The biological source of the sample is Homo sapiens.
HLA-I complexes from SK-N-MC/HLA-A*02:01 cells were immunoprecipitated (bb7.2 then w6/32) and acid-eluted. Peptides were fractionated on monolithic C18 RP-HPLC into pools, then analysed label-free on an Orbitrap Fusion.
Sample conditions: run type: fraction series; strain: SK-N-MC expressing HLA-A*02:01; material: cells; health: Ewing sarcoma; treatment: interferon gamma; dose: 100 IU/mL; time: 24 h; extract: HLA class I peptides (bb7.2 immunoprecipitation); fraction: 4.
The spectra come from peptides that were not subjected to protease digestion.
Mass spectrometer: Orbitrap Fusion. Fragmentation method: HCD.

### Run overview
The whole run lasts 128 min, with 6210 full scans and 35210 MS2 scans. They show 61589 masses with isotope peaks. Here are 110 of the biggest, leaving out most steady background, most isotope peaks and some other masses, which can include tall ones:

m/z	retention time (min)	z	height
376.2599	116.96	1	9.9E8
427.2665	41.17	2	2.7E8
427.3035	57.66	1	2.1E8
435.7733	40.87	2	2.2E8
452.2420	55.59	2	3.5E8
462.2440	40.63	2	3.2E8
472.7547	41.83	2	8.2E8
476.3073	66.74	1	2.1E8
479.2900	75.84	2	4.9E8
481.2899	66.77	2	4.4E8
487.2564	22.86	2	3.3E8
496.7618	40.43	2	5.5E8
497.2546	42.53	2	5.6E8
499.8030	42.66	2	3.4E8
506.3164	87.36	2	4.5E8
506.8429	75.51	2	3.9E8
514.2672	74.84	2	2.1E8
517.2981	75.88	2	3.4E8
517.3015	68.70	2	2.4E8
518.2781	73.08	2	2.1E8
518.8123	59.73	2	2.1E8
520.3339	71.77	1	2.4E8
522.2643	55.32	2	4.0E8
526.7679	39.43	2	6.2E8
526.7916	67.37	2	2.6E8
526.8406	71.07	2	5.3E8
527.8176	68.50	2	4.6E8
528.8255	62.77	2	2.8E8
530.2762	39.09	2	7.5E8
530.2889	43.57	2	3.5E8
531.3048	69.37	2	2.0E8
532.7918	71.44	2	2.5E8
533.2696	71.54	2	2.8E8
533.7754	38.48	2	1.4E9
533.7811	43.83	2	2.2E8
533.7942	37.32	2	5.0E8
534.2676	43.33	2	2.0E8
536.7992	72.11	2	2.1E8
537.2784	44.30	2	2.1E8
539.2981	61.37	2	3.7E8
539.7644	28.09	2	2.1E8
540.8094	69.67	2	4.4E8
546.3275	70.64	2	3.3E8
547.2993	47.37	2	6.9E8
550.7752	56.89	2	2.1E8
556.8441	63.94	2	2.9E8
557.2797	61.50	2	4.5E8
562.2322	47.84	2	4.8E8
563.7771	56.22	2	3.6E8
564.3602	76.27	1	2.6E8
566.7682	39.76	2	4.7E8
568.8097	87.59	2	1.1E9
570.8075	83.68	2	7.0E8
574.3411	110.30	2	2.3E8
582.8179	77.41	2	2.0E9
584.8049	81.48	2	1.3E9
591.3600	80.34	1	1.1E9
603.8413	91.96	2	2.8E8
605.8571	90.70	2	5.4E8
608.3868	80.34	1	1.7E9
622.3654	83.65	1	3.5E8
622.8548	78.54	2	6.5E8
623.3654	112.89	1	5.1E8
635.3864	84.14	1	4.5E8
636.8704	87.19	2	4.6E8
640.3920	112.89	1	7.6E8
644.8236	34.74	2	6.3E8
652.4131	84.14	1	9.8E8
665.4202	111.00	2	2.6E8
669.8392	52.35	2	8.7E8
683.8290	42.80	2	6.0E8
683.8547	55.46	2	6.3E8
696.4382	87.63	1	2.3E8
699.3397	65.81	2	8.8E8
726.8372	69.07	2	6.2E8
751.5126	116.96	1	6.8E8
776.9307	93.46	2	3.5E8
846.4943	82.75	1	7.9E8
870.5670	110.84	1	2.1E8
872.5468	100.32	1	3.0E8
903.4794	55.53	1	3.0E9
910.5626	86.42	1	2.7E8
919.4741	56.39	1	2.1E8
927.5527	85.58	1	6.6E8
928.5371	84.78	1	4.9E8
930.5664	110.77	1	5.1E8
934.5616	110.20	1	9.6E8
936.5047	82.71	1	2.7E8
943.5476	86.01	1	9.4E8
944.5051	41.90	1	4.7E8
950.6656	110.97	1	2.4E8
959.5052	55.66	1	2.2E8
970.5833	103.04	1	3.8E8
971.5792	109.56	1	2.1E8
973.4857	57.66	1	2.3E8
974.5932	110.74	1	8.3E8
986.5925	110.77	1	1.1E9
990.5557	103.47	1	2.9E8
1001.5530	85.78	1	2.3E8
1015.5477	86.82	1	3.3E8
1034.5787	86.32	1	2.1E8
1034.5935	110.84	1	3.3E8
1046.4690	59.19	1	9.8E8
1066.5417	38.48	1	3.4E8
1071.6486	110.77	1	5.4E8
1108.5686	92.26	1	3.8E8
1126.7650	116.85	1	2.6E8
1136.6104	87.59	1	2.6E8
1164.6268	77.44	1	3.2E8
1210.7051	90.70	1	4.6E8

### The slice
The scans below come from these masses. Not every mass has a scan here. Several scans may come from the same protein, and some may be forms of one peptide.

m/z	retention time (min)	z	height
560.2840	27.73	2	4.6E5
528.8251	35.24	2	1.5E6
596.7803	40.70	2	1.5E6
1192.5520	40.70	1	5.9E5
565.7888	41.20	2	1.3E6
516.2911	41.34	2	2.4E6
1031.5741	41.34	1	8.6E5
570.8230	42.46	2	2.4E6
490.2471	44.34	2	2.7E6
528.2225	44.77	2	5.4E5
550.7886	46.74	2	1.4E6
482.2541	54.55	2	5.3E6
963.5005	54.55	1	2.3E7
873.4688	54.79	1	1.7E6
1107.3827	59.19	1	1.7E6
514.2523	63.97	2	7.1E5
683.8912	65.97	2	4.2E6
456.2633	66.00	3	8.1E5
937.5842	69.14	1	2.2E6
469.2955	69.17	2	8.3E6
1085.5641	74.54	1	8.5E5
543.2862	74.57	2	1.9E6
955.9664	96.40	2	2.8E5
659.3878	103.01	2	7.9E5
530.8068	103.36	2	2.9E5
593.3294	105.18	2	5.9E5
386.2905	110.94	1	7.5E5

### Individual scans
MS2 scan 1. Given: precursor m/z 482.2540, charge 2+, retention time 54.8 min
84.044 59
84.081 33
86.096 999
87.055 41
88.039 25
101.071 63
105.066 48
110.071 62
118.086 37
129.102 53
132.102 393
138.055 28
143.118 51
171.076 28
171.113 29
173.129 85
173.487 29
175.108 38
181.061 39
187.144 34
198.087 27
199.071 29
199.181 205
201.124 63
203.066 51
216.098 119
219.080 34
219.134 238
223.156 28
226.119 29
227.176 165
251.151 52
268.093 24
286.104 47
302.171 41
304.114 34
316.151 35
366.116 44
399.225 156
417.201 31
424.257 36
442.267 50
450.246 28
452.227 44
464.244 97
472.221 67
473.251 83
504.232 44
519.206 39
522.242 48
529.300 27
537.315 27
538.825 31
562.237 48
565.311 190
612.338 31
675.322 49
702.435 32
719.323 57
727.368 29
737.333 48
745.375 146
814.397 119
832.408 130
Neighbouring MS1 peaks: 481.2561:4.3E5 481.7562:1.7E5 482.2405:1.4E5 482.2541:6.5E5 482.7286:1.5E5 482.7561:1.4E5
Peak annotations: 84.044 Q-NH3 immonium, 86.096 L/I immonium, 88.039 D immonium, 101.071 Q immonium, 132.102 y1, 198.087 internal-SQ-H2O, 199.181 a2, 201.124 y2-H2O, 203.066 internal-DS, 216.098 internal-SQ, 219.134 y2, 227.176 b2, 286.104 internal-STD-H2O, 304.114 internal-STD, 316.151 y3-H2O, 417.201 y4-H2O, 424.257 b4-H2O, 442.267 b4, 473.251 prec-H2O²⁺, 504.232 y5-H2O, 522.242 y5, 529.300 b5, 612.338 b6-H2O, 719.323 y7-H2O, 727.368 b7-H2O, 737.333 y7, 745.375 b7, 814.397 b8-H2O, 832.408 b8
Match: ILSQSTDSL
ID confidence: 0.99
Close rivals: n/a
Source protein: Rho guanine nucleotide exchange factor 2 (ARHGEF2, Q92974)

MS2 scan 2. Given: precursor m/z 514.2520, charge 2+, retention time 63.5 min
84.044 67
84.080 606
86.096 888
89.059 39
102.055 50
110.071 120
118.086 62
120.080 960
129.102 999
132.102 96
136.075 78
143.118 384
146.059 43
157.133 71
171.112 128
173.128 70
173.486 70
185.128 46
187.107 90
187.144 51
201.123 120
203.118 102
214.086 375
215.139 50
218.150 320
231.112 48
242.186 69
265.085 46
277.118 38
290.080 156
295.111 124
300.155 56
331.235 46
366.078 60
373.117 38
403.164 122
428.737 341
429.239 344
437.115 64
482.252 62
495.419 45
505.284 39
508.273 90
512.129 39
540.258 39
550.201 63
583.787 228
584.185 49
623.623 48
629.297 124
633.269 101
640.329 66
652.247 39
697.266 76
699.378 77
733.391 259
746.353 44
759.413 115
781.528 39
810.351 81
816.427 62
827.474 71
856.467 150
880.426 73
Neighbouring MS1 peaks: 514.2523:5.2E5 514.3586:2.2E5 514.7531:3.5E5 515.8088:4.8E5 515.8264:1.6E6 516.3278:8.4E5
Peak annotations: 84.080 K-NH3 immonium, 86.096 L/I immonium, 120.080 F immonium, 201.123 y2-NH3, 218.150 y2, 231.112 b2-CH4SO, 290.080 internal-CDA, 295.111 b2, 300.155 internal-DAL, 331.235 y3, 366.078 internal-M(+15.99)CD, 403.164 internal-CDAL, 437.115 internal-M(+15.99)CDA, 482.252 prec-CH4SO²⁺, 584.185 b5, 633.269 b6-CH4SO, 697.266 b6, 733.391 y7, 746.353 b7-CH4SO, 810.351 b7, 816.427 y8-CH4SO, 880.426 y8
Match: FM(+15.99)CDALIKA
ID confidence: 0.99
Close rivals: n/a
Source protein: Importin-5 (IPO5, O00410)

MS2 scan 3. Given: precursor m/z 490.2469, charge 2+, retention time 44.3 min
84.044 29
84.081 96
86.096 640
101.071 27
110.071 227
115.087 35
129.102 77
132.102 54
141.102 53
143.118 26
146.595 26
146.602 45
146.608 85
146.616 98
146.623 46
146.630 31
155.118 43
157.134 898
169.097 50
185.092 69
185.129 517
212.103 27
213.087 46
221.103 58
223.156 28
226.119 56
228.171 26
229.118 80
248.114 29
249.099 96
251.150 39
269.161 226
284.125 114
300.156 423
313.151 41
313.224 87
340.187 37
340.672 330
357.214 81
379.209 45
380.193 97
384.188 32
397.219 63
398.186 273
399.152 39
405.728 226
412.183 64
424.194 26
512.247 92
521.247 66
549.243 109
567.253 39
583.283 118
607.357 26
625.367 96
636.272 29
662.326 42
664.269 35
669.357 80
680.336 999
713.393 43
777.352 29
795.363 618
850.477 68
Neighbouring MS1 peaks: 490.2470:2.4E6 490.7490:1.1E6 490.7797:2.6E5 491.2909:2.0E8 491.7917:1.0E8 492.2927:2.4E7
Peak annotations: 84.044 Q-NH3 immonium, 86.096 L/I immonium, 101.071 Q immonium, 110.071 H immonium, 132.102 y1, 141.102 internal-PA-CO, 157.134 a2, 169.097 internal-PA, 185.092 internal-DP-CO, 185.129 b2, 213.087 internal-DP, 229.118 internal-LD, 248.114 y4-NH3²⁺, 251.150 y2-H2O, 269.161 y2, 284.125 internal-DPA, 300.156 b3, 340.672 y6²⁺, 379.209 y3-H2O, 380.193 y3-NH3, 397.219 y3, 398.186 y7²⁺, 399.152 internal-DPAD, 412.183 internal-PADQ, 512.247 y4, 549.243 internal-PADQH, 662.326 y6-H2O, 680.336 y6, 777.352 y7-H2O, 795.363 y7
Match: ALDPADQHL
ID confidence: 0.99
Close rivals: n/a
Source protein: COX assembly mitochondrial protein homolog (CMC1, Q7Z7K0)

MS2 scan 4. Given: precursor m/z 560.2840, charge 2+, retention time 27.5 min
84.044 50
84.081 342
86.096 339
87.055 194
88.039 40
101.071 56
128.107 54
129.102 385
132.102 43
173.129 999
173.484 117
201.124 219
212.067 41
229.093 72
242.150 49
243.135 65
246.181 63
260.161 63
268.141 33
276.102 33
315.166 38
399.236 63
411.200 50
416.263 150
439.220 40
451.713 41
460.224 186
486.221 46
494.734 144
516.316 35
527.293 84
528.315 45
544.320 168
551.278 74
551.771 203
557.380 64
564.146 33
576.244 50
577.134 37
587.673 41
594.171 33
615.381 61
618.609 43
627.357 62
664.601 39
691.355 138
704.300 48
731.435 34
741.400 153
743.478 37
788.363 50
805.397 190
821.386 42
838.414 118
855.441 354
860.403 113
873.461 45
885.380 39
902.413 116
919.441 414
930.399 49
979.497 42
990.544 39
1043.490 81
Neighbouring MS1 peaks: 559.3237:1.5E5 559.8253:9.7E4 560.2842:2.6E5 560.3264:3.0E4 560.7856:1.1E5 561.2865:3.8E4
Peak annotations: 84.044 Q-NH3 immonium, 86.096 L/I immonium, 87.055 N immonium, 101.071 Q immonium, 132.102 y1, 173.129 a2, 201.124 b2, 229.093 internal-NN, 242.150 y2-H2O, 243.135 y2-NH3, 260.161 y2, 276.102 internal-M(+15.99)Q, 315.166 b3, 399.236 y3-NH3, 411.200 b4-H2O, 416.263 y3, 451.713 y7-NH3²⁺, 460.224 y7²⁺, 486.221 b8-NH3²⁺, 494.734 b8²⁺, 527.293 y4-NH3, 544.320 y4, 551.278 prec-H2O²⁺, 551.771 prec-NH3²⁺, 576.244 b5, 627.357 y5-CH4SO, 691.355 y5, 704.300 b6, 741.400 y6-CH4SO, 805.397 y6, 855.441 y7-CH4SO, 860.403 b7, 902.413 y7-NH3, 919.441 y7
Match: SLNNM(+15.99)QRQL
ID confidence: 0.99
Close rivals: n/a
Source protein: Importin-5 (IPO5, O00410)

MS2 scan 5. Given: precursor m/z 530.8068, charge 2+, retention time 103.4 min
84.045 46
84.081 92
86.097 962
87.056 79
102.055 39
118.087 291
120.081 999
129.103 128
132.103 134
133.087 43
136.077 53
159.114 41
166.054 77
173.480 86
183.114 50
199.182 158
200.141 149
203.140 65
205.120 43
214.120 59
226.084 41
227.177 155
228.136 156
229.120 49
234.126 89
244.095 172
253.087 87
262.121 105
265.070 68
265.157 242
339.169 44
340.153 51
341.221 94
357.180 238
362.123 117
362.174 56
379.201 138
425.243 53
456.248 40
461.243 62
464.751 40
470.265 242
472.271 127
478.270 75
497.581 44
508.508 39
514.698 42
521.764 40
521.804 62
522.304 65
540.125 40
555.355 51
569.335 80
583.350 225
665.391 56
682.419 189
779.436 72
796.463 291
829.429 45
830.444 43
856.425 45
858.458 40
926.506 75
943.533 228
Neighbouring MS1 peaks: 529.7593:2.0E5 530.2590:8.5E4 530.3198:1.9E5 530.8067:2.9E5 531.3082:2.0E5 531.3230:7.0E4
Peak annotations: 84.045 E-H2O immonium, 86.097 L/I immonium, 87.056 N immonium, 102.055 E immonium, 118.087 y1, 120.081 F immonium, 199.182 a2, 200.141 internal-LN-CO, 214.120 internal-VN, 226.084 internal-NE-H2O, 227.177 b2, 228.136 internal-LN, 234.126 internal-NF-CO, 244.095 internal-NE, 262.121 internal-NF, 265.157 y2, 339.169 internal-LNE-H2O, 341.221 b3, 357.180 internal-LNE, 362.174 y3-NH3, 379.201 y3, 456.248 internal-NEIV, 461.243 y4-NH3, 470.265 b4, 478.270 y4, 521.804 prec-H2O²⁺, 522.304 prec-H2O²⁺+i, 555.355 a5, 583.350 b5, 665.391 b6-NH3, 682.419 b6, 779.436 b7-NH3, 796.463 b7, 926.506 b8-NH3, 943.533 b8
Match: ILNEIVNFV
ID confidence: 0.99
Close rivals: n/a
Source protein: Importin-5 (IPO5, O00410)

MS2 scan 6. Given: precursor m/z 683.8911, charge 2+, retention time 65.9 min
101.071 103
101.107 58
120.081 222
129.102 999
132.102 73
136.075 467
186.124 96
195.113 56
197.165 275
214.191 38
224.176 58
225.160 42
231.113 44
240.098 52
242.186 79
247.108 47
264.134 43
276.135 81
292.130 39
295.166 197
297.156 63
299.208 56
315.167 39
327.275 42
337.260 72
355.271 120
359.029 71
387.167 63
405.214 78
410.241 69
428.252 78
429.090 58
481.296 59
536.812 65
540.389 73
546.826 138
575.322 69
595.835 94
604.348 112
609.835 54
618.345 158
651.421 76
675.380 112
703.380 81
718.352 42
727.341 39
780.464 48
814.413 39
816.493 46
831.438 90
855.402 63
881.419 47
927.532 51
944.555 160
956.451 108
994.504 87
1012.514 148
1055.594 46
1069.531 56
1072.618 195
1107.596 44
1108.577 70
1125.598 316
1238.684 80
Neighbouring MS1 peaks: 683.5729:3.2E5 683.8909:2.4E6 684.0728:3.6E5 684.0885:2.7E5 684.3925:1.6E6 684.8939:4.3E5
Peak annotations: 101.071 Q immonium, 101.107 a1, 120.081 F immonium, 132.102 y1, 136.075 Y immonium, 186.124 internal-GK, 214.191 a2, 224.176 b2-H2O, 225.160 b2-NH3, 242.186 b2, 264.134 internal-QY-CO, 276.135 internal-FQ, 292.130 internal-QY, 295.166 y2, 297.156 internal-GKE-H2O, 299.208 internal-LGK, 315.167 internal-GKE, 327.275 a3, 337.260 b3-H2O, 355.271 b3, 405.214 y3-H2O, 428.252 internal-LGKE, 536.812 b9²⁺, 540.389 b5, 609.835 b10-NH3²⁺, 618.345 b10²⁺, 651.421 b6-H2O, 675.380 prec-NH3²⁺, 816.493 b7, 927.532 b8-NH3, 944.555 b8, 994.504 y8-H2O, 1012.514 y8, 1055.594 b9-NH3, 1072.618 b9, 1107.596 y9-H2O, 1108.577 y9-NH3, 1125.598 y9, 1238.684 y10
Match: KILGKEFQQYL
ID confidence: 0.99
Close rivals: n/a
Source protein: Importin-5 (IPO5, O00410)

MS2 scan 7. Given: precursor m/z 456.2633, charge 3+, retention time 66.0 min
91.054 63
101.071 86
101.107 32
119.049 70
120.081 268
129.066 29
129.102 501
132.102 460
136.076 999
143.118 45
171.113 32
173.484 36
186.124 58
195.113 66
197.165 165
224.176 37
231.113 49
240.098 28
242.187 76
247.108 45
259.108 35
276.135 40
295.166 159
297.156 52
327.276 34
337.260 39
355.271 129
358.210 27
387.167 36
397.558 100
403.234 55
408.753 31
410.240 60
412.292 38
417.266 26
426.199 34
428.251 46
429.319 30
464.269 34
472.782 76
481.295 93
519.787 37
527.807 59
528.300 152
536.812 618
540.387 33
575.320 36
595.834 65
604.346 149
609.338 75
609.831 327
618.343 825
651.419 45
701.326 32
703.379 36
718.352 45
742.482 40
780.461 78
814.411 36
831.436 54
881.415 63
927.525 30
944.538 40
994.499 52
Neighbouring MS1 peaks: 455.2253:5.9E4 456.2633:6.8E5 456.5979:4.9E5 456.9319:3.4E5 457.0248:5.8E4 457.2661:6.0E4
Same neutral mass as scan 6, at another charge and at about the same time. The peaks in common include that scan's b2, b3, b5, b9²⁺, b10²⁺, y1 and y2.
Peak annotations: 101.071 Q immonium, 101.107 a1, 120.081 F immonium, 132.102 y1, 136.076 Y immonium, 143.118 internal-LG-CO, 171.113 internal-LG, 186.124 internal-GK, 224.176 b2-H2O, 242.187 b2, 276.135 internal-FQ, 295.166 y2, 327.276 a3, 337.260 b3-H2O, 355.271 b3, 408.753 b7²⁺, 412.292 b4, 428.251 internal-LGKE, 464.269 b8-NH3²⁺, 472.782 b8²⁺, 527.807 b9-H2O²⁺, 528.300 b9-NH3²⁺, 536.812 b9²⁺, 540.387 b5, 609.338 b10-H2O²⁺, 609.831 b10-NH3²⁺, 618.343 b10²⁺, 651.419 b6-H2O, 927.525 b8-NH3, 994.499 y8-H2O
Match: KILGKEFQQYL
ID confidence: 0.99
Close rivals: n/a
Source protein: Importin-5 (IPO5, O00410)

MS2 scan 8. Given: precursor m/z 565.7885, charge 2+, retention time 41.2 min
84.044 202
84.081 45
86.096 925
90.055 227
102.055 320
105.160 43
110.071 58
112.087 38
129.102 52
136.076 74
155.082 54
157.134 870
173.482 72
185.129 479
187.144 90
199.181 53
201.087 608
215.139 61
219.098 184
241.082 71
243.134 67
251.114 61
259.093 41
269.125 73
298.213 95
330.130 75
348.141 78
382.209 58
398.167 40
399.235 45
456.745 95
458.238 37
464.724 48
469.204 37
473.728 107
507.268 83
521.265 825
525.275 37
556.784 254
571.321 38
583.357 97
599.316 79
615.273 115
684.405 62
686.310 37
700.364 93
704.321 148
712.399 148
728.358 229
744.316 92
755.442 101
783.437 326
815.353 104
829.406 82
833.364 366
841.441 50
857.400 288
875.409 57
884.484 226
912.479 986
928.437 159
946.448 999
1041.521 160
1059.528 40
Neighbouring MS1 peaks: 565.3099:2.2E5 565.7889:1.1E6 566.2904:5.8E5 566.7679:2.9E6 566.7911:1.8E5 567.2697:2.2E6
Peak annotations: 84.044 E-H2O immonium, 86.096 L/I immonium, 90.055 y1, 102.055 E immonium, 112.087 R-NH3 immonium, 157.134 a2, 185.129 b2, 201.087 y2-H2O, 215.139 internal-LE-CO, 219.098 y2, 241.082 internal-EE-H2O, 243.134 internal-LE, 259.093 internal-EE, 298.213 b3, 330.130 y3-H2O, 348.141 y3, 399.235 internal-LER, 456.745 b8²⁺, 464.724 y8-H2O²⁺, 473.728 y8²⁺, 521.265 b9²⁺, 556.784 prec-H2O²⁺, 583.357 b5, 684.405 a6, 686.310 y6-H2O, 704.321 y6, 712.399 b6, 755.442 a7, 783.437 b7, 815.353 y7-H2O, 833.364 y7, 884.484 a8, 912.479 b8, 928.437 y8-H2O, 946.448 y8, 1041.521 b9, 1059.528 y9
Match: ALLEREAEEA
ID confidence: 0.99
Close rivals: n/a
Source protein: Rho guanine nucleotide exchange factor 2 (ARHGEF2, Q92974)

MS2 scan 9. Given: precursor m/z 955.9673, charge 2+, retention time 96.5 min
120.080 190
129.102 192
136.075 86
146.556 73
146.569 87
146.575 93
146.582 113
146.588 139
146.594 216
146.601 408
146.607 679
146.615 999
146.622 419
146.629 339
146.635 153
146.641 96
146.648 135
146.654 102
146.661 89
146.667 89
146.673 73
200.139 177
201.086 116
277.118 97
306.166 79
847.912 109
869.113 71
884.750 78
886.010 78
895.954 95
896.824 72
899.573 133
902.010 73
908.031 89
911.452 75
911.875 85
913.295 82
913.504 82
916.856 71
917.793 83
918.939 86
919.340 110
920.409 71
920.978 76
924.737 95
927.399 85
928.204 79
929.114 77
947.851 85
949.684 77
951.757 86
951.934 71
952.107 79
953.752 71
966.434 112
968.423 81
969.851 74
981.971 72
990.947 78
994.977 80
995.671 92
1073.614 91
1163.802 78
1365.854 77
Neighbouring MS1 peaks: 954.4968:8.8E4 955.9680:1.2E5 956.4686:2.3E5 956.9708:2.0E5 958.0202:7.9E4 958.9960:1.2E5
Peak annotations: -
Match: none found

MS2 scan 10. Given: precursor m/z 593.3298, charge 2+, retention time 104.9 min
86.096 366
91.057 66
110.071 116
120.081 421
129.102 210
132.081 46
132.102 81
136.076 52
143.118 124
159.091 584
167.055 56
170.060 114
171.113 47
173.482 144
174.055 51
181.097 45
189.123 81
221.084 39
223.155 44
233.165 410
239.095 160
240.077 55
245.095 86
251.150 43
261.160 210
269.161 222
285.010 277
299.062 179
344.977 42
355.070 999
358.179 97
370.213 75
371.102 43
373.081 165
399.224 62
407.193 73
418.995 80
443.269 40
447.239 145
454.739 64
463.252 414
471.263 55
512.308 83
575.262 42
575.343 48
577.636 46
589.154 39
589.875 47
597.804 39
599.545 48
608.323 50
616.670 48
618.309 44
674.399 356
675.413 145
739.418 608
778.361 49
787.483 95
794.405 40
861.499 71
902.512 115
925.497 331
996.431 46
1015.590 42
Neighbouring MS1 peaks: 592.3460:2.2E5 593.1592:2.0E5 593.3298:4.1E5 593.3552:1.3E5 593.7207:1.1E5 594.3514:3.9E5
Peak annotations: 86.096 L/I immonium, 110.071 H immonium, 120.081 F immonium, 132.102 y1, 159.091 W immonium, 233.165 a2, 245.095 internal-PM(+15.99), 251.150 y2-H2O, 261.160 b2, 269.161 y2, 358.179 internal-PM(+15.99)L, 370.213 y6²⁺, 447.239 b3, 463.252 y7²⁺, 471.263 internal-PM(+15.99)LI, 608.323 internal-PM(+15.99)LIH, 739.418 y6, 861.499 y7-CH4SO, 925.497 y7
Match: FIWPM(+15.99)LIHI
ID confidence: 0.99
Close rivals: n/a
Source protein: ATP-dependent RNA helicase DDX42 (DDX42, Q86XP3)
Probable second peptide in the scan: GLLDLPFRVGV, 2+, precursor 593.35. Ions: 171.113 b2, 399.224 b4, 512.308 b5, 674.399 y6, 787.483 y7, 902.512 y8, 1015.590 y9

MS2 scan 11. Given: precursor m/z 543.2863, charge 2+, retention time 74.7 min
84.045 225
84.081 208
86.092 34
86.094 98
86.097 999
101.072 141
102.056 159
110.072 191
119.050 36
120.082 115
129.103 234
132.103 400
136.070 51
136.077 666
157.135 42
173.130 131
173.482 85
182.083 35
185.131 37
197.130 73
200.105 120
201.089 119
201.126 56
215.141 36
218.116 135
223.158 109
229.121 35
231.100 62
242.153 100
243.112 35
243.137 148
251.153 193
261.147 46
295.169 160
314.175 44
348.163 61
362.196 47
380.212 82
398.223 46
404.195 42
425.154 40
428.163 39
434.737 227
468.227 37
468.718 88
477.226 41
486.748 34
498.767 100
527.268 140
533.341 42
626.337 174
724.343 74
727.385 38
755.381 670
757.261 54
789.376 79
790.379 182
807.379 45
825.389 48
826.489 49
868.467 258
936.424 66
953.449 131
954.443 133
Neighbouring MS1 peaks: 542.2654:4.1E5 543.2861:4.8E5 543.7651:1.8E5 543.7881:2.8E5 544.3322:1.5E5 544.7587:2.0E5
Peak annotations: 84.045 E-H2O immonium, 86.097 L/I immonium, 101.072 Q immonium, 102.056 E immonium, 110.072 H immonium, 120.082 F immonium, 200.105 y2-H2O, 201.089 y2-NH3, 201.126 internal-EV-CO, 215.141 internal-EL-CO, 218.116 y2, 223.158 a2, 229.121 internal-EV, 242.153 internal-LQ, 243.137 internal-EL, 251.153 b2, 314.175 y3-NH3, 380.212 b3-H2O, 398.223 b3, 434.737 b7²⁺, 498.767 b8²⁺, 527.268 b4, 626.337 b5, 727.385 a6, 755.381 b6, 868.467 b7
Match: HLFEVELQA
ID confidence: 0.99
Close rivals: n/a
Source protein: Serine/threonine-protein kinase 11-interacting protein (STK11IP, Q8N1F8)

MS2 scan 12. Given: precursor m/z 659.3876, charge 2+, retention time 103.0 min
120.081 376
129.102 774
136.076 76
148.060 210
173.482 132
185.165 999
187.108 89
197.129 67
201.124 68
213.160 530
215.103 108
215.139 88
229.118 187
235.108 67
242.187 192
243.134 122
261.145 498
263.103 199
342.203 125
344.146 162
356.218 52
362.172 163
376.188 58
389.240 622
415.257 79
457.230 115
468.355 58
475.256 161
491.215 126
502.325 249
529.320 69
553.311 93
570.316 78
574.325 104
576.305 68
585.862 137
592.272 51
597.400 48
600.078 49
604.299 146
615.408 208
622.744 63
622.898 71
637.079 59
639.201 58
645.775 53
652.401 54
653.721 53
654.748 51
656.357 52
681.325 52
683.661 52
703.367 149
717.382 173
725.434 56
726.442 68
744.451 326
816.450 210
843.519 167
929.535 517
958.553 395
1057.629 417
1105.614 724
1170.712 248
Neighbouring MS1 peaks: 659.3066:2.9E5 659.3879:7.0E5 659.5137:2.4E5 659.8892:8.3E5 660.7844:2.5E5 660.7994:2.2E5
Peak annotations: 120.081 F immonium, 148.060 y1, 185.165 a2, 187.108 internal-DV-CO, 201.124 internal-VE-CO, 213.160 b2, 215.103 internal-DV, 229.118 internal-VE, 235.108 internal-FD-CO, 242.187 internal-LK, 243.134 y2-H2O, 261.145 y2, 263.103 internal-FD, 342.203 internal-VEL, 344.146 internal-DVE, 356.218 internal-ELL, 362.172 internal-VFD, 389.240 y3, 457.230 internal-DVEL, 468.355 internal-LLKL, 475.256 b4, 491.215 internal-FDVE, 502.325 y4, 529.320 b9²⁺, 553.311 y9²⁺, 574.325 b5, 585.862 b10²⁺, 597.400 y5-H2O, 615.408 y5, 703.367 b6, 726.442 y6-H2O, 744.451 y6, 816.450 b7, 843.519 y7, 929.535 b8, 958.553 y8, 1057.629 b9, 1105.614 y9, 1170.712 b10
Match: LVFDVELLKLE
ID confidence: 0.99
Close rivals: n/a
Source protein: Peptidyl-prolyl cis-trans isomerase FKBP1A (FKBP1A, P62942) (or a close relative)

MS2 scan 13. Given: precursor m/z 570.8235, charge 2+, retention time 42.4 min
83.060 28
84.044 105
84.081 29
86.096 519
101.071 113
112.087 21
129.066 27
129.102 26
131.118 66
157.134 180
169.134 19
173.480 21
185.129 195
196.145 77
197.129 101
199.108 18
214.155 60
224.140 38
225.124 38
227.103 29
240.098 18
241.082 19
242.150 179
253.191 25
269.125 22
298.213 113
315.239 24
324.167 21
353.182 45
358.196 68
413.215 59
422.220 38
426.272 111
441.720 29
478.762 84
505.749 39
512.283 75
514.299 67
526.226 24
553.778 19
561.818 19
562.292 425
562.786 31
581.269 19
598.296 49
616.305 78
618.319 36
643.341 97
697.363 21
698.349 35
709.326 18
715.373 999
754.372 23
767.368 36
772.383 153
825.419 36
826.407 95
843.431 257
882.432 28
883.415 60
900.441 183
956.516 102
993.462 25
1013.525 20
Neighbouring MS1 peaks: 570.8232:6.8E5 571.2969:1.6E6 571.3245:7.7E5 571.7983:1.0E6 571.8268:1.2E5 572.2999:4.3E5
Peak annotations: 84.044 E-H2O immonium, 86.096 L/I immonium, 101.071 Q immonium, 112.087 R-NH3 immonium, 157.134 a2, 185.129 b2, 298.213 b3, 413.215 y7-H2O²⁺, 422.220 y7²⁺, 426.272 b4, 478.762 y8²⁺, 512.283 b9²⁺, 561.818 prec-H2O²⁺, 598.296 internal-PSREQ, 618.319 y5, 697.363 y6-H2O, 698.349 y6-NH3, 715.373 y6, 825.419 y7-H2O, 826.407 y7-NH3, 843.431 y7, 956.516 y8
Match: ALIQPSREQV
ID confidence: 0.99
Close rivals: n/a
Source protein: Phosphoserine phosphatase (PSPH, P78330)
Probable second peptide in the scan: QLQEERPEL, 2+, precursor 571.30. Ions: 242.150 b2, 358.196 y3, 514.299 y4, 643.341 y5, 772.383 y6, 900.441 y7, 1013.525 y8

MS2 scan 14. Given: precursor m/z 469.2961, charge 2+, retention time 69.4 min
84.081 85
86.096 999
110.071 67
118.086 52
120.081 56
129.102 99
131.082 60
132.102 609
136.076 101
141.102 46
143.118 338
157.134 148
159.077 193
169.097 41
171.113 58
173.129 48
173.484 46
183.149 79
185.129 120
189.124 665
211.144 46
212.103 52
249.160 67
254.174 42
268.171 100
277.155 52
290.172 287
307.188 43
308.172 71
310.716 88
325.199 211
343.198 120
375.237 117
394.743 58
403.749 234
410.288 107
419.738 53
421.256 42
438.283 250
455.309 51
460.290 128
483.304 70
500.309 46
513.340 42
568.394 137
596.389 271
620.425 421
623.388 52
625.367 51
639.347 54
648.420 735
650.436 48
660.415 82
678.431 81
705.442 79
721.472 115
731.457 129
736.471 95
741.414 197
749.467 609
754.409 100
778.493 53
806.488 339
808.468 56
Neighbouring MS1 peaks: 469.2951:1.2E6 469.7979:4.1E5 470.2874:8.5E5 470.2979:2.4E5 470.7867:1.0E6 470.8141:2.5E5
Peak annotations: 86.096 L/I immonium, 131.082 internal-TG-CO, 132.102 y1, 141.102 a2, 159.077 internal-TG, 169.097 b2, 171.113 y2-H2O, 183.149 internal-LP-CO, 189.124 y2, 211.144 internal-LP, 268.171 b5²⁺, 290.172 y3, 307.188 b3-H2O, 308.172 b3-NH3, 325.199 b3, 375.237 b7²⁺, 394.743 b8-H2O²⁺, 403.749 b8²⁺, 410.288 a4, 421.256 b4-NH3, 438.283 b4, 460.290 prec-H2O²⁺, 500.309 y5, 620.425 a6, 648.420 b6, 678.431 internal-PRLPIT, 721.472 a7, 731.457 b7-H2O, 749.467 b7, 778.493 a8, 806.488 b8
Match: APRLPITGL
ID confidence: 0.99
Close rivals: n/a
Source protein: Zinc finger protein 526 (ZNF526, Q8TF50)

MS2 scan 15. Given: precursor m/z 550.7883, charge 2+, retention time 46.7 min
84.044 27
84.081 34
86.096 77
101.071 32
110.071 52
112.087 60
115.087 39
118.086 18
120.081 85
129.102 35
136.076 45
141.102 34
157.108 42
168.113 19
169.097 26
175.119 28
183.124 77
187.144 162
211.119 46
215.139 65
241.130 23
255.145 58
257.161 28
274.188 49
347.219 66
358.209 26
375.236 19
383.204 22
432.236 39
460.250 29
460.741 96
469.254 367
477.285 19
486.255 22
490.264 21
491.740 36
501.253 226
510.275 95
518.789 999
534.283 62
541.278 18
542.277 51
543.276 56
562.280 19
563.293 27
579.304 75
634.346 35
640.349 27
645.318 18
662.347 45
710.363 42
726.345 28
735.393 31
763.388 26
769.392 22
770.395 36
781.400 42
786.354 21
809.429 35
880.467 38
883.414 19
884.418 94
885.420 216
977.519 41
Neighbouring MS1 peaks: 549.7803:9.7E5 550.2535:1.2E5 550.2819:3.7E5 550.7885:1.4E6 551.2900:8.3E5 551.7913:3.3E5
Peak annotations: 112.087 R-NH3 immonium, 118.086 y1, 120.081 F immonium, 211.119 b2-NH3, 257.161 y2-NH3, 274.188 y2, 347.219 a3, 358.209 y3-NH3, 375.236 y3, 432.236 b4, 518.789 prec-CH4SO²⁺, 542.277 prec-NH3²⁺, 562.280 b5-NH3, 579.304 b5, 726.345 b6, 763.388 b7-CH4SO, 809.429 y7-CH4SO, 880.467 y8-CH4SO
Match: RAFGFM(+15.99)TRV
ID confidence: 0.90
Close rivals: n/a
Source protein: Pterin-4-alpha-carbinolamine dehydratase (PCBD1, P61457)

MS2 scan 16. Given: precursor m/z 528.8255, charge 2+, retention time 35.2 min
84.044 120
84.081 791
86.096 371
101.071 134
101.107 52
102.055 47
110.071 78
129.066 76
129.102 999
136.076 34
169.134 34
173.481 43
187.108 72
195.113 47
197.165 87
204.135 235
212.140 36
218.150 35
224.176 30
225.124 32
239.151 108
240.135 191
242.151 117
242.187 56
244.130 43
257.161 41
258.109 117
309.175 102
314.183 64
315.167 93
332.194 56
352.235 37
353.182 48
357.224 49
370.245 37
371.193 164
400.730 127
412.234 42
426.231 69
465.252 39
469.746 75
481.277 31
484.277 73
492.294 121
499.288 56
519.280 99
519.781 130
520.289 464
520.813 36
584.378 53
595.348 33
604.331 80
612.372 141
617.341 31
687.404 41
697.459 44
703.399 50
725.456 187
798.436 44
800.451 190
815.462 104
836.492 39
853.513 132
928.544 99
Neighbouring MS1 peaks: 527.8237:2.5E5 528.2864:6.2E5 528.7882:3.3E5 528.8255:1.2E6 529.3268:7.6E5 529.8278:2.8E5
Peak annotations: 84.044 E-H2O immonium, 84.081 K-NH3 immonium, 86.096 L/I immonium, 101.071 Q immonium, 101.107 a1, 102.055 E immonium, 187.108 y2-NH3, 204.135 y2, 224.176 b2-H2O, 242.187 b2, 314.183 y3-H2O, 315.167 y3-NH3, 332.194 y3, 352.235 b3-H2O, 353.182 internal-LQE-H2O, 370.245 b3, 371.193 internal-LQE, 481.277 b4-H2O, 484.277 internal-LQEL, 499.288 b4, 584.378 a5, 595.348 b5-NH3, 612.372 b5, 687.404 y6, 697.459 a6, 725.456 b6, 798.436 y7-NH3, 815.462 y7, 836.492 b7-NH3, 853.513 b7, 928.544 y8
Match: KLQELIQKG
ID confidence: 0.99
Close rivals: n/a
Source protein: Importin-5 (IPO5, O00410)

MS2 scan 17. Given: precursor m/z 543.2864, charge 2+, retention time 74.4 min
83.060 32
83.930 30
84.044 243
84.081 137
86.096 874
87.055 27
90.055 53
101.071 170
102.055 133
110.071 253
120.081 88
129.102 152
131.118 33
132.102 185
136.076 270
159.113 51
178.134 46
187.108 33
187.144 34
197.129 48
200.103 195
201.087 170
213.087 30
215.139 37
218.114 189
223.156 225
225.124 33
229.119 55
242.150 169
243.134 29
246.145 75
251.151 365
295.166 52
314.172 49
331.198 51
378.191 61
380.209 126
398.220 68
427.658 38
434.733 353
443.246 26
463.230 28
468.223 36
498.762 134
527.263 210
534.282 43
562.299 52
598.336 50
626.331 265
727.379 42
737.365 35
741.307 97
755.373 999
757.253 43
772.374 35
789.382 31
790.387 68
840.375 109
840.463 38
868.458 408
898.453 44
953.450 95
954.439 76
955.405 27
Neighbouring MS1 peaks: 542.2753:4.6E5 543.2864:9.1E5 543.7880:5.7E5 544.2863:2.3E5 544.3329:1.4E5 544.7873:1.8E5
Same precursor as scan 11 and at about the same time. Shared peaks include scan 11's b3, b4, b5, b6, b7, b7²⁺, b8²⁺ and y2.
Peak annotations: 84.044 E-H2O immonium, 86.096 L/I immonium, 90.055 y1, 101.071 Q immonium, 102.055 E immonium, 110.071 H immonium, 120.081 F immonium, 200.103 y2-H2O, 201.087 y2-NH3, 215.139 internal-EL-CO, 218.114 y2, 223.156 a2, 225.124 internal-EL-H2O, 229.119 internal-EV, 242.150 internal-LQ, 243.134 internal-EL, 251.151 b2, 314.172 y3-NH3, 331.198 y3, 378.191 b6²⁺, 380.209 b3-H2O, 398.220 b3, 434.733 b7²⁺, 498.762 b8²⁺, 527.263 b4, 534.282 prec-H2O²⁺, 598.336 a5, 626.331 b5, 727.379 a6, 737.365 b6-H2O, 755.373 b6, 840.463 a7, 868.458 b7
Match: HLFEVELQA
ID confidence: 0.99
Close rivals: n/a
Source protein: Serine/threonine-protein kinase 11-interacting protein (STK11IP, Q8N1F8)

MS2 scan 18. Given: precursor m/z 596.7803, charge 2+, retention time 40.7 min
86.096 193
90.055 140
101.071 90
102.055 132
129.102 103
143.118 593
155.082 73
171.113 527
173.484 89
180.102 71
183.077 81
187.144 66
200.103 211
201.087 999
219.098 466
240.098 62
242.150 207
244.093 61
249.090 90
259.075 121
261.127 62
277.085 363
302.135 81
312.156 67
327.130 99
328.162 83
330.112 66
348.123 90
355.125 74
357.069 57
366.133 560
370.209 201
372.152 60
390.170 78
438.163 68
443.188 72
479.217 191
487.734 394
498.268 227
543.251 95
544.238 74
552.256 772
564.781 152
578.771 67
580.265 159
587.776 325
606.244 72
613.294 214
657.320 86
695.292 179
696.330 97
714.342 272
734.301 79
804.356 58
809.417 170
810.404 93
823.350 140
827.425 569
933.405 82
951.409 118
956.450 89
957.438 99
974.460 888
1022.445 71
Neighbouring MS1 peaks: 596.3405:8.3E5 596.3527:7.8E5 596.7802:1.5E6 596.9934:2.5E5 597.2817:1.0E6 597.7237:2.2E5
Peak annotations: 86.096 L/I immonium, 90.055 y1, 101.071 Q immonium, 102.055 E immonium, 143.118 a2, 171.113 b2, 200.103 internal-AQ, 201.087 y2-H2O, 219.098 y2, 242.150 b3, 244.093 internal-QD, 249.090 internal-M(+15.99)E-CO, 259.075 internal-M(+15.99)E-H2O, 261.127 internal-LM(+15.99), 277.085 internal-M(+15.99)E, 302.135 y3-CH4SO, 328.162 internal-AQQ, 348.123 y3-H2O, 366.133 y3, 370.209 b4, 372.152 internal-QQD, 390.170 internal-LM(+15.99)E, 443.188 internal-AQQD, 479.217 y4, 498.268 b5, 564.781 prec-CH4SO²⁺, 580.265 y5, 587.776 prec-H2O²⁺, 613.294 b6, 695.292 y6, 696.330 b7-H2O, 714.342 b7, 809.417 b8-H2O, 810.404 b8-NH3, 823.350 y7, 827.425 b8, 933.405 y8-H2O, 951.409 y8, 956.450 b9-H2O, 957.438 b9-NH3, 974.460 b9, 1022.445 y9
Match: AVAQQDTLM(+15.99)EA
ID confidence: 0.99
Close rivals: n/a
Source protein: Rho guanine nucleotide exchange factor 2 (ARHGEF2, Q92974)

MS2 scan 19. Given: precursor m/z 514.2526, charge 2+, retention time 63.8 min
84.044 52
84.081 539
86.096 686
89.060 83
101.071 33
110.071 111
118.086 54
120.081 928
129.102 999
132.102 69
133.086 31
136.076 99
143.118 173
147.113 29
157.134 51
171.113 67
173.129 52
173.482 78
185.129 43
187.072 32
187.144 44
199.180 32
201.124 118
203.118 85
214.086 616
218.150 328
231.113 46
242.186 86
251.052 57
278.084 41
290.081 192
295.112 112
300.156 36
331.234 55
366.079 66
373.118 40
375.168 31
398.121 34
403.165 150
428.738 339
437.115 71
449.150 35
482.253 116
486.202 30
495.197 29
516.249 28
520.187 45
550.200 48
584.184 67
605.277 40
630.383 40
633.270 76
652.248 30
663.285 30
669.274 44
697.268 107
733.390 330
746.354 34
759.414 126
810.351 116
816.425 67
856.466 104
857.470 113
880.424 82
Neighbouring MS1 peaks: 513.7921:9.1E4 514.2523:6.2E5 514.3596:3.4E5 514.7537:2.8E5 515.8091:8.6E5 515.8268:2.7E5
The same precursor as scan 2 and at about the same time. The peaks in common include scan 2's b2, b5, b6, b7, y2, y3, y7 and y8.
Peak annotations: 84.081 K-NH3 immonium, 86.096 L/I immonium, 120.081 F immonium, 201.124 y2-NH3, 218.150 y2, 231.113 b2-CH4SO, 290.081 internal-CDA, 295.112 b2, 300.156 internal-DAL, 331.234 y3, 366.079 internal-M(+15.99)CD, 398.121 b3, 403.165 internal-CDAL, 437.115 internal-M(+15.99)CDA, 449.150 b4-CH4SO, 482.253 prec-CH4SO²⁺, 520.187 b5-CH4SO, 584.184 b5, 630.383 y6, 633.270 b6-CH4SO, 669.274 a6, 697.268 b6, 733.390 y7, 746.354 b7-CH4SO, 810.351 b7, 816.425 y8-CH4SO, 880.424 y8
Match: FM(+15.99)CDALIKA
ID confidence: 0.99
Close rivals: n/a
Source protein: Importin-5 (IPO5, O00410)

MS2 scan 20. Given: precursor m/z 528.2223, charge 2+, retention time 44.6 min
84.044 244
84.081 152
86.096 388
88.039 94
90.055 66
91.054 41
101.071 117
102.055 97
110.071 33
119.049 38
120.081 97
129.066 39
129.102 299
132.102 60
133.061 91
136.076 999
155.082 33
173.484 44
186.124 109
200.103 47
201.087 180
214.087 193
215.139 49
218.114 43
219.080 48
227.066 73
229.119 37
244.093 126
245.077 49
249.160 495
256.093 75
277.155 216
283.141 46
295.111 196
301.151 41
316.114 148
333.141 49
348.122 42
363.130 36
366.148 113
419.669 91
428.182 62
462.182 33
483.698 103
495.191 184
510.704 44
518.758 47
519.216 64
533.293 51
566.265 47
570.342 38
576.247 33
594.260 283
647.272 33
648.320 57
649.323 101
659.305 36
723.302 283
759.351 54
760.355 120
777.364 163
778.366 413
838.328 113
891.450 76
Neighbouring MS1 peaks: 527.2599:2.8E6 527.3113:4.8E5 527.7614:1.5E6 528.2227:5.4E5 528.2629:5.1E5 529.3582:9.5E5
Peak annotations: 84.044 E-H2O immonium, 88.039 D immonium, 90.055 y1, 101.071 Q immonium, 102.055 E immonium, 120.081 F immonium, 200.103 y2-H2O, 201.087 y2-NH3, 218.114 y2, 295.111 b2, 316.114 y3-NH3, 333.141 y3, 348.122 internal-M(+15.99)AE, 366.148 b3, 462.182 y4, 495.191 b4, 519.216 prec-H2O²⁺, 566.265 a5, 576.247 b5-H2O, 594.260 b5, 659.305 b6-CH4SO, 723.302 b6, 838.328 b7
Match: FM(+15.99)AEVEDQA
ID confidence: 0.99
Close rivals: n/a
Source protein: ATP-dependent RNA helicase DDX42 (DDX42, Q86XP3)

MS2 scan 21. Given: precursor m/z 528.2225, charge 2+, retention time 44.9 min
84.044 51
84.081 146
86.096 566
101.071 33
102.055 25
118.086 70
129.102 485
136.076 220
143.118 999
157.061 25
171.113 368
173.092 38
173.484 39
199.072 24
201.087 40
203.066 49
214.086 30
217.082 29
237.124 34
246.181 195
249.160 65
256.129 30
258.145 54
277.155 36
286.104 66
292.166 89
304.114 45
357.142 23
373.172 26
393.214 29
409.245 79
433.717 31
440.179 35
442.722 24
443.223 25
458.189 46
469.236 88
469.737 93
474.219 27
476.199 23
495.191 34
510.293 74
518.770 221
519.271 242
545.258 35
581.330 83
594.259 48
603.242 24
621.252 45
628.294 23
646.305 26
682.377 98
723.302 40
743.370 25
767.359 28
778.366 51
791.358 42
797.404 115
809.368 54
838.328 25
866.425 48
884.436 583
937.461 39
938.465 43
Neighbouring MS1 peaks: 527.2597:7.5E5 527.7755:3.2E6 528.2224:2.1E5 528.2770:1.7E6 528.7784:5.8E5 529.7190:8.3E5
Same precursor as scan 20 and at about the same time. Shared peaks include that scan's b4, b5, b6 and b7.
Peak annotations: 84.044 E-H2O immonium, 101.071 Q immonium, 102.055 E immonium, 201.087 y2-NH3, 495.191 b4, 594.259 b5, 723.302 b6, 838.328 b7
Match: FM(+15.99)AEVEDQA
ID confidence: 0.90
Close rivals: n/a
Source protein: ATP-dependent RNA helicase DDX42 (DDX42, Q86XP3)
Probable second peptide in the scan: GLSDTATYKV, 2+, precursor 527.78. Ions: 118.086 y1, 171.113 b2, 246.181 y2, 258.145 b3, 373.172 b4, 409.245 y3, 474.219 b5, 510.293 y4, 545.258 b6, 581.330 y5, 646.305 b7, 682.377 y6, 797.404 y7, 809.368 b8, 884.436 y8, 937.461 b9

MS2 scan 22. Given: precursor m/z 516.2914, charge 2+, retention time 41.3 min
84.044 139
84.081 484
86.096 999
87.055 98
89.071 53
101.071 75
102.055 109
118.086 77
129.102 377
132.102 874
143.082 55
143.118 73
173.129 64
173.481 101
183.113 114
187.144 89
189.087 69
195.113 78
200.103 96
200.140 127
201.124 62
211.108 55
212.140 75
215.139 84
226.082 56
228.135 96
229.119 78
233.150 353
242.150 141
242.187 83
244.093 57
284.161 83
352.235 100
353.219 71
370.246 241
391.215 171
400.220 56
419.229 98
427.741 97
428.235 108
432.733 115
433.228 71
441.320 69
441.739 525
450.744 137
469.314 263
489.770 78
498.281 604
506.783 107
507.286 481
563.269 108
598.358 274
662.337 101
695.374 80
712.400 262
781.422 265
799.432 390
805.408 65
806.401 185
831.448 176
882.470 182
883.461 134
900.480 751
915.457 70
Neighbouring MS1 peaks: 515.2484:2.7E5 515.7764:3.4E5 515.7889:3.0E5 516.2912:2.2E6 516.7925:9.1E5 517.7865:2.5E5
Peak annotations: 84.044 E-H2O immonium, 84.081 K-NH3 immonium, 86.096 L/I immonium, 87.055 N immonium, 101.071 Q immonium, 102.055 E immonium, 132.102 y1, 189.087 internal-ST, 200.140 internal-QV-CO, 201.124 internal-VE-CO, 211.108 internal-VE-H2O, 215.139 y2-H2O, 226.082 internal-EN-H2O, 228.135 internal-QV, 229.119 internal-VE, 233.150 y2, 242.150 internal-LQ, 242.187 b2, 244.093 internal-EN, 352.235 b3-H2O, 353.219 b3-NH3, 370.246 b3, 391.215 b7-H2O²⁺, 400.220 b7²⁺, 441.320 a4, 441.739 b8-H2O²⁺, 450.744 b8²⁺, 469.314 b4, 507.286 prec-H2O²⁺, 563.269 y5, 598.358 b5, 662.337 y6, 695.374 b6-NH3, 712.400 b6, 781.422 b7-H2O, 799.432 b7, 882.470 b8-H2O, 883.461 b8-NH3, 900.480 b8
Match: KLQVENSTL
ID confidence: 0.99
Close rivals: n/a
Source protein: Girdin (CCDC88A, Q3V6T2) (or a close relative)

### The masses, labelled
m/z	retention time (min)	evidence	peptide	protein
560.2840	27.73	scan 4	SLNNM(+15.99)QRQL	IPO5
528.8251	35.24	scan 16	KLQELIQKG	IPO5
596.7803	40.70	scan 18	AVAQQDTLM(+15.99)EA	ARHGEF2
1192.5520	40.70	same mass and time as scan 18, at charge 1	AVAQQDTLM(+15.99)EA	ARHGEF2
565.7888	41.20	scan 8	ALLEREAEEA	ARHGEF2
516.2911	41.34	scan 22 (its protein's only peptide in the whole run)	KLQVENSTL	CCDC88A (or a close relative) (rests on one peptide)
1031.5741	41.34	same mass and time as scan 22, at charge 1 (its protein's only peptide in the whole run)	KLQVENSTL	CCDC88A (or a close relative) (rests on one peptide)
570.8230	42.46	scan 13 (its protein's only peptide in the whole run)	ALIQPSREQV	PSPH (rests on one peptide)
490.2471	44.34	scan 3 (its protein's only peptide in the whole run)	ALDPADQHL	CMC1 (rests on one peptide)
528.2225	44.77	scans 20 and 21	FM(+15.99)AEVEDQA	DDX42
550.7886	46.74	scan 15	RAFGFM(+15.99)TRV	PCBD1
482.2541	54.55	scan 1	ILSQSTDSL	ARHGEF2
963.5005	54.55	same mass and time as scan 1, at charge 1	ILSQSTDSL	ARHGEF2
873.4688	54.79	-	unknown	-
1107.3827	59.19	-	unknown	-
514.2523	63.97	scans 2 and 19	FM(+15.99)CDALIKA	IPO5
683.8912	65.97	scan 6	KILGKEFQQYL	IPO5
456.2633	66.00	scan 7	KILGKEFQQYL	IPO5
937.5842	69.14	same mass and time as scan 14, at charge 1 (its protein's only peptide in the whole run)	APRLPITGL	ZNF526 (rests on one peptide)
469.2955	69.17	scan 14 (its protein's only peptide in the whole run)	APRLPITGL	ZNF526 (rests on one peptide)
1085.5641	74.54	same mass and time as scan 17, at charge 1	HLFEVELQA	STK11IP
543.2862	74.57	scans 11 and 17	HLFEVELQA	STK11IP
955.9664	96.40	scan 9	unknown	-
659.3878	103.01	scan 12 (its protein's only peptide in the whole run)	LVFDVELLKLE	FKBP1A (or a close relative) (rests on one peptide)
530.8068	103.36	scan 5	ILNEIVNFV	IPO5
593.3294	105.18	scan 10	FIWPM(+15.99)LIHI	DDX42
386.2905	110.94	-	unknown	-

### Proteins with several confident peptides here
- Scans 1, 8 and 18: 3 peptides of Rho guanine nucleotide exchange factor 2 (ARHGEF2, Q92974). These scans cover residues 170-178, 755-765 and 847-856 of its 986 residues.
- Scans 2, 4, 5, 6, 7, 16 and 19: 5 peptides of Importin-5 (IPO5, O00410). These scans cover residues 270-278, 396-404, 496-504, 613-623 and 748-756 of its 1097 residues.
- Scans 10, 20 and 21: 2 peptides of ATP-dependent RNA helicase DDX42 (DDX42, Q86XP3). These scans cover residues 119-127 and 307-315 of its 938 residues.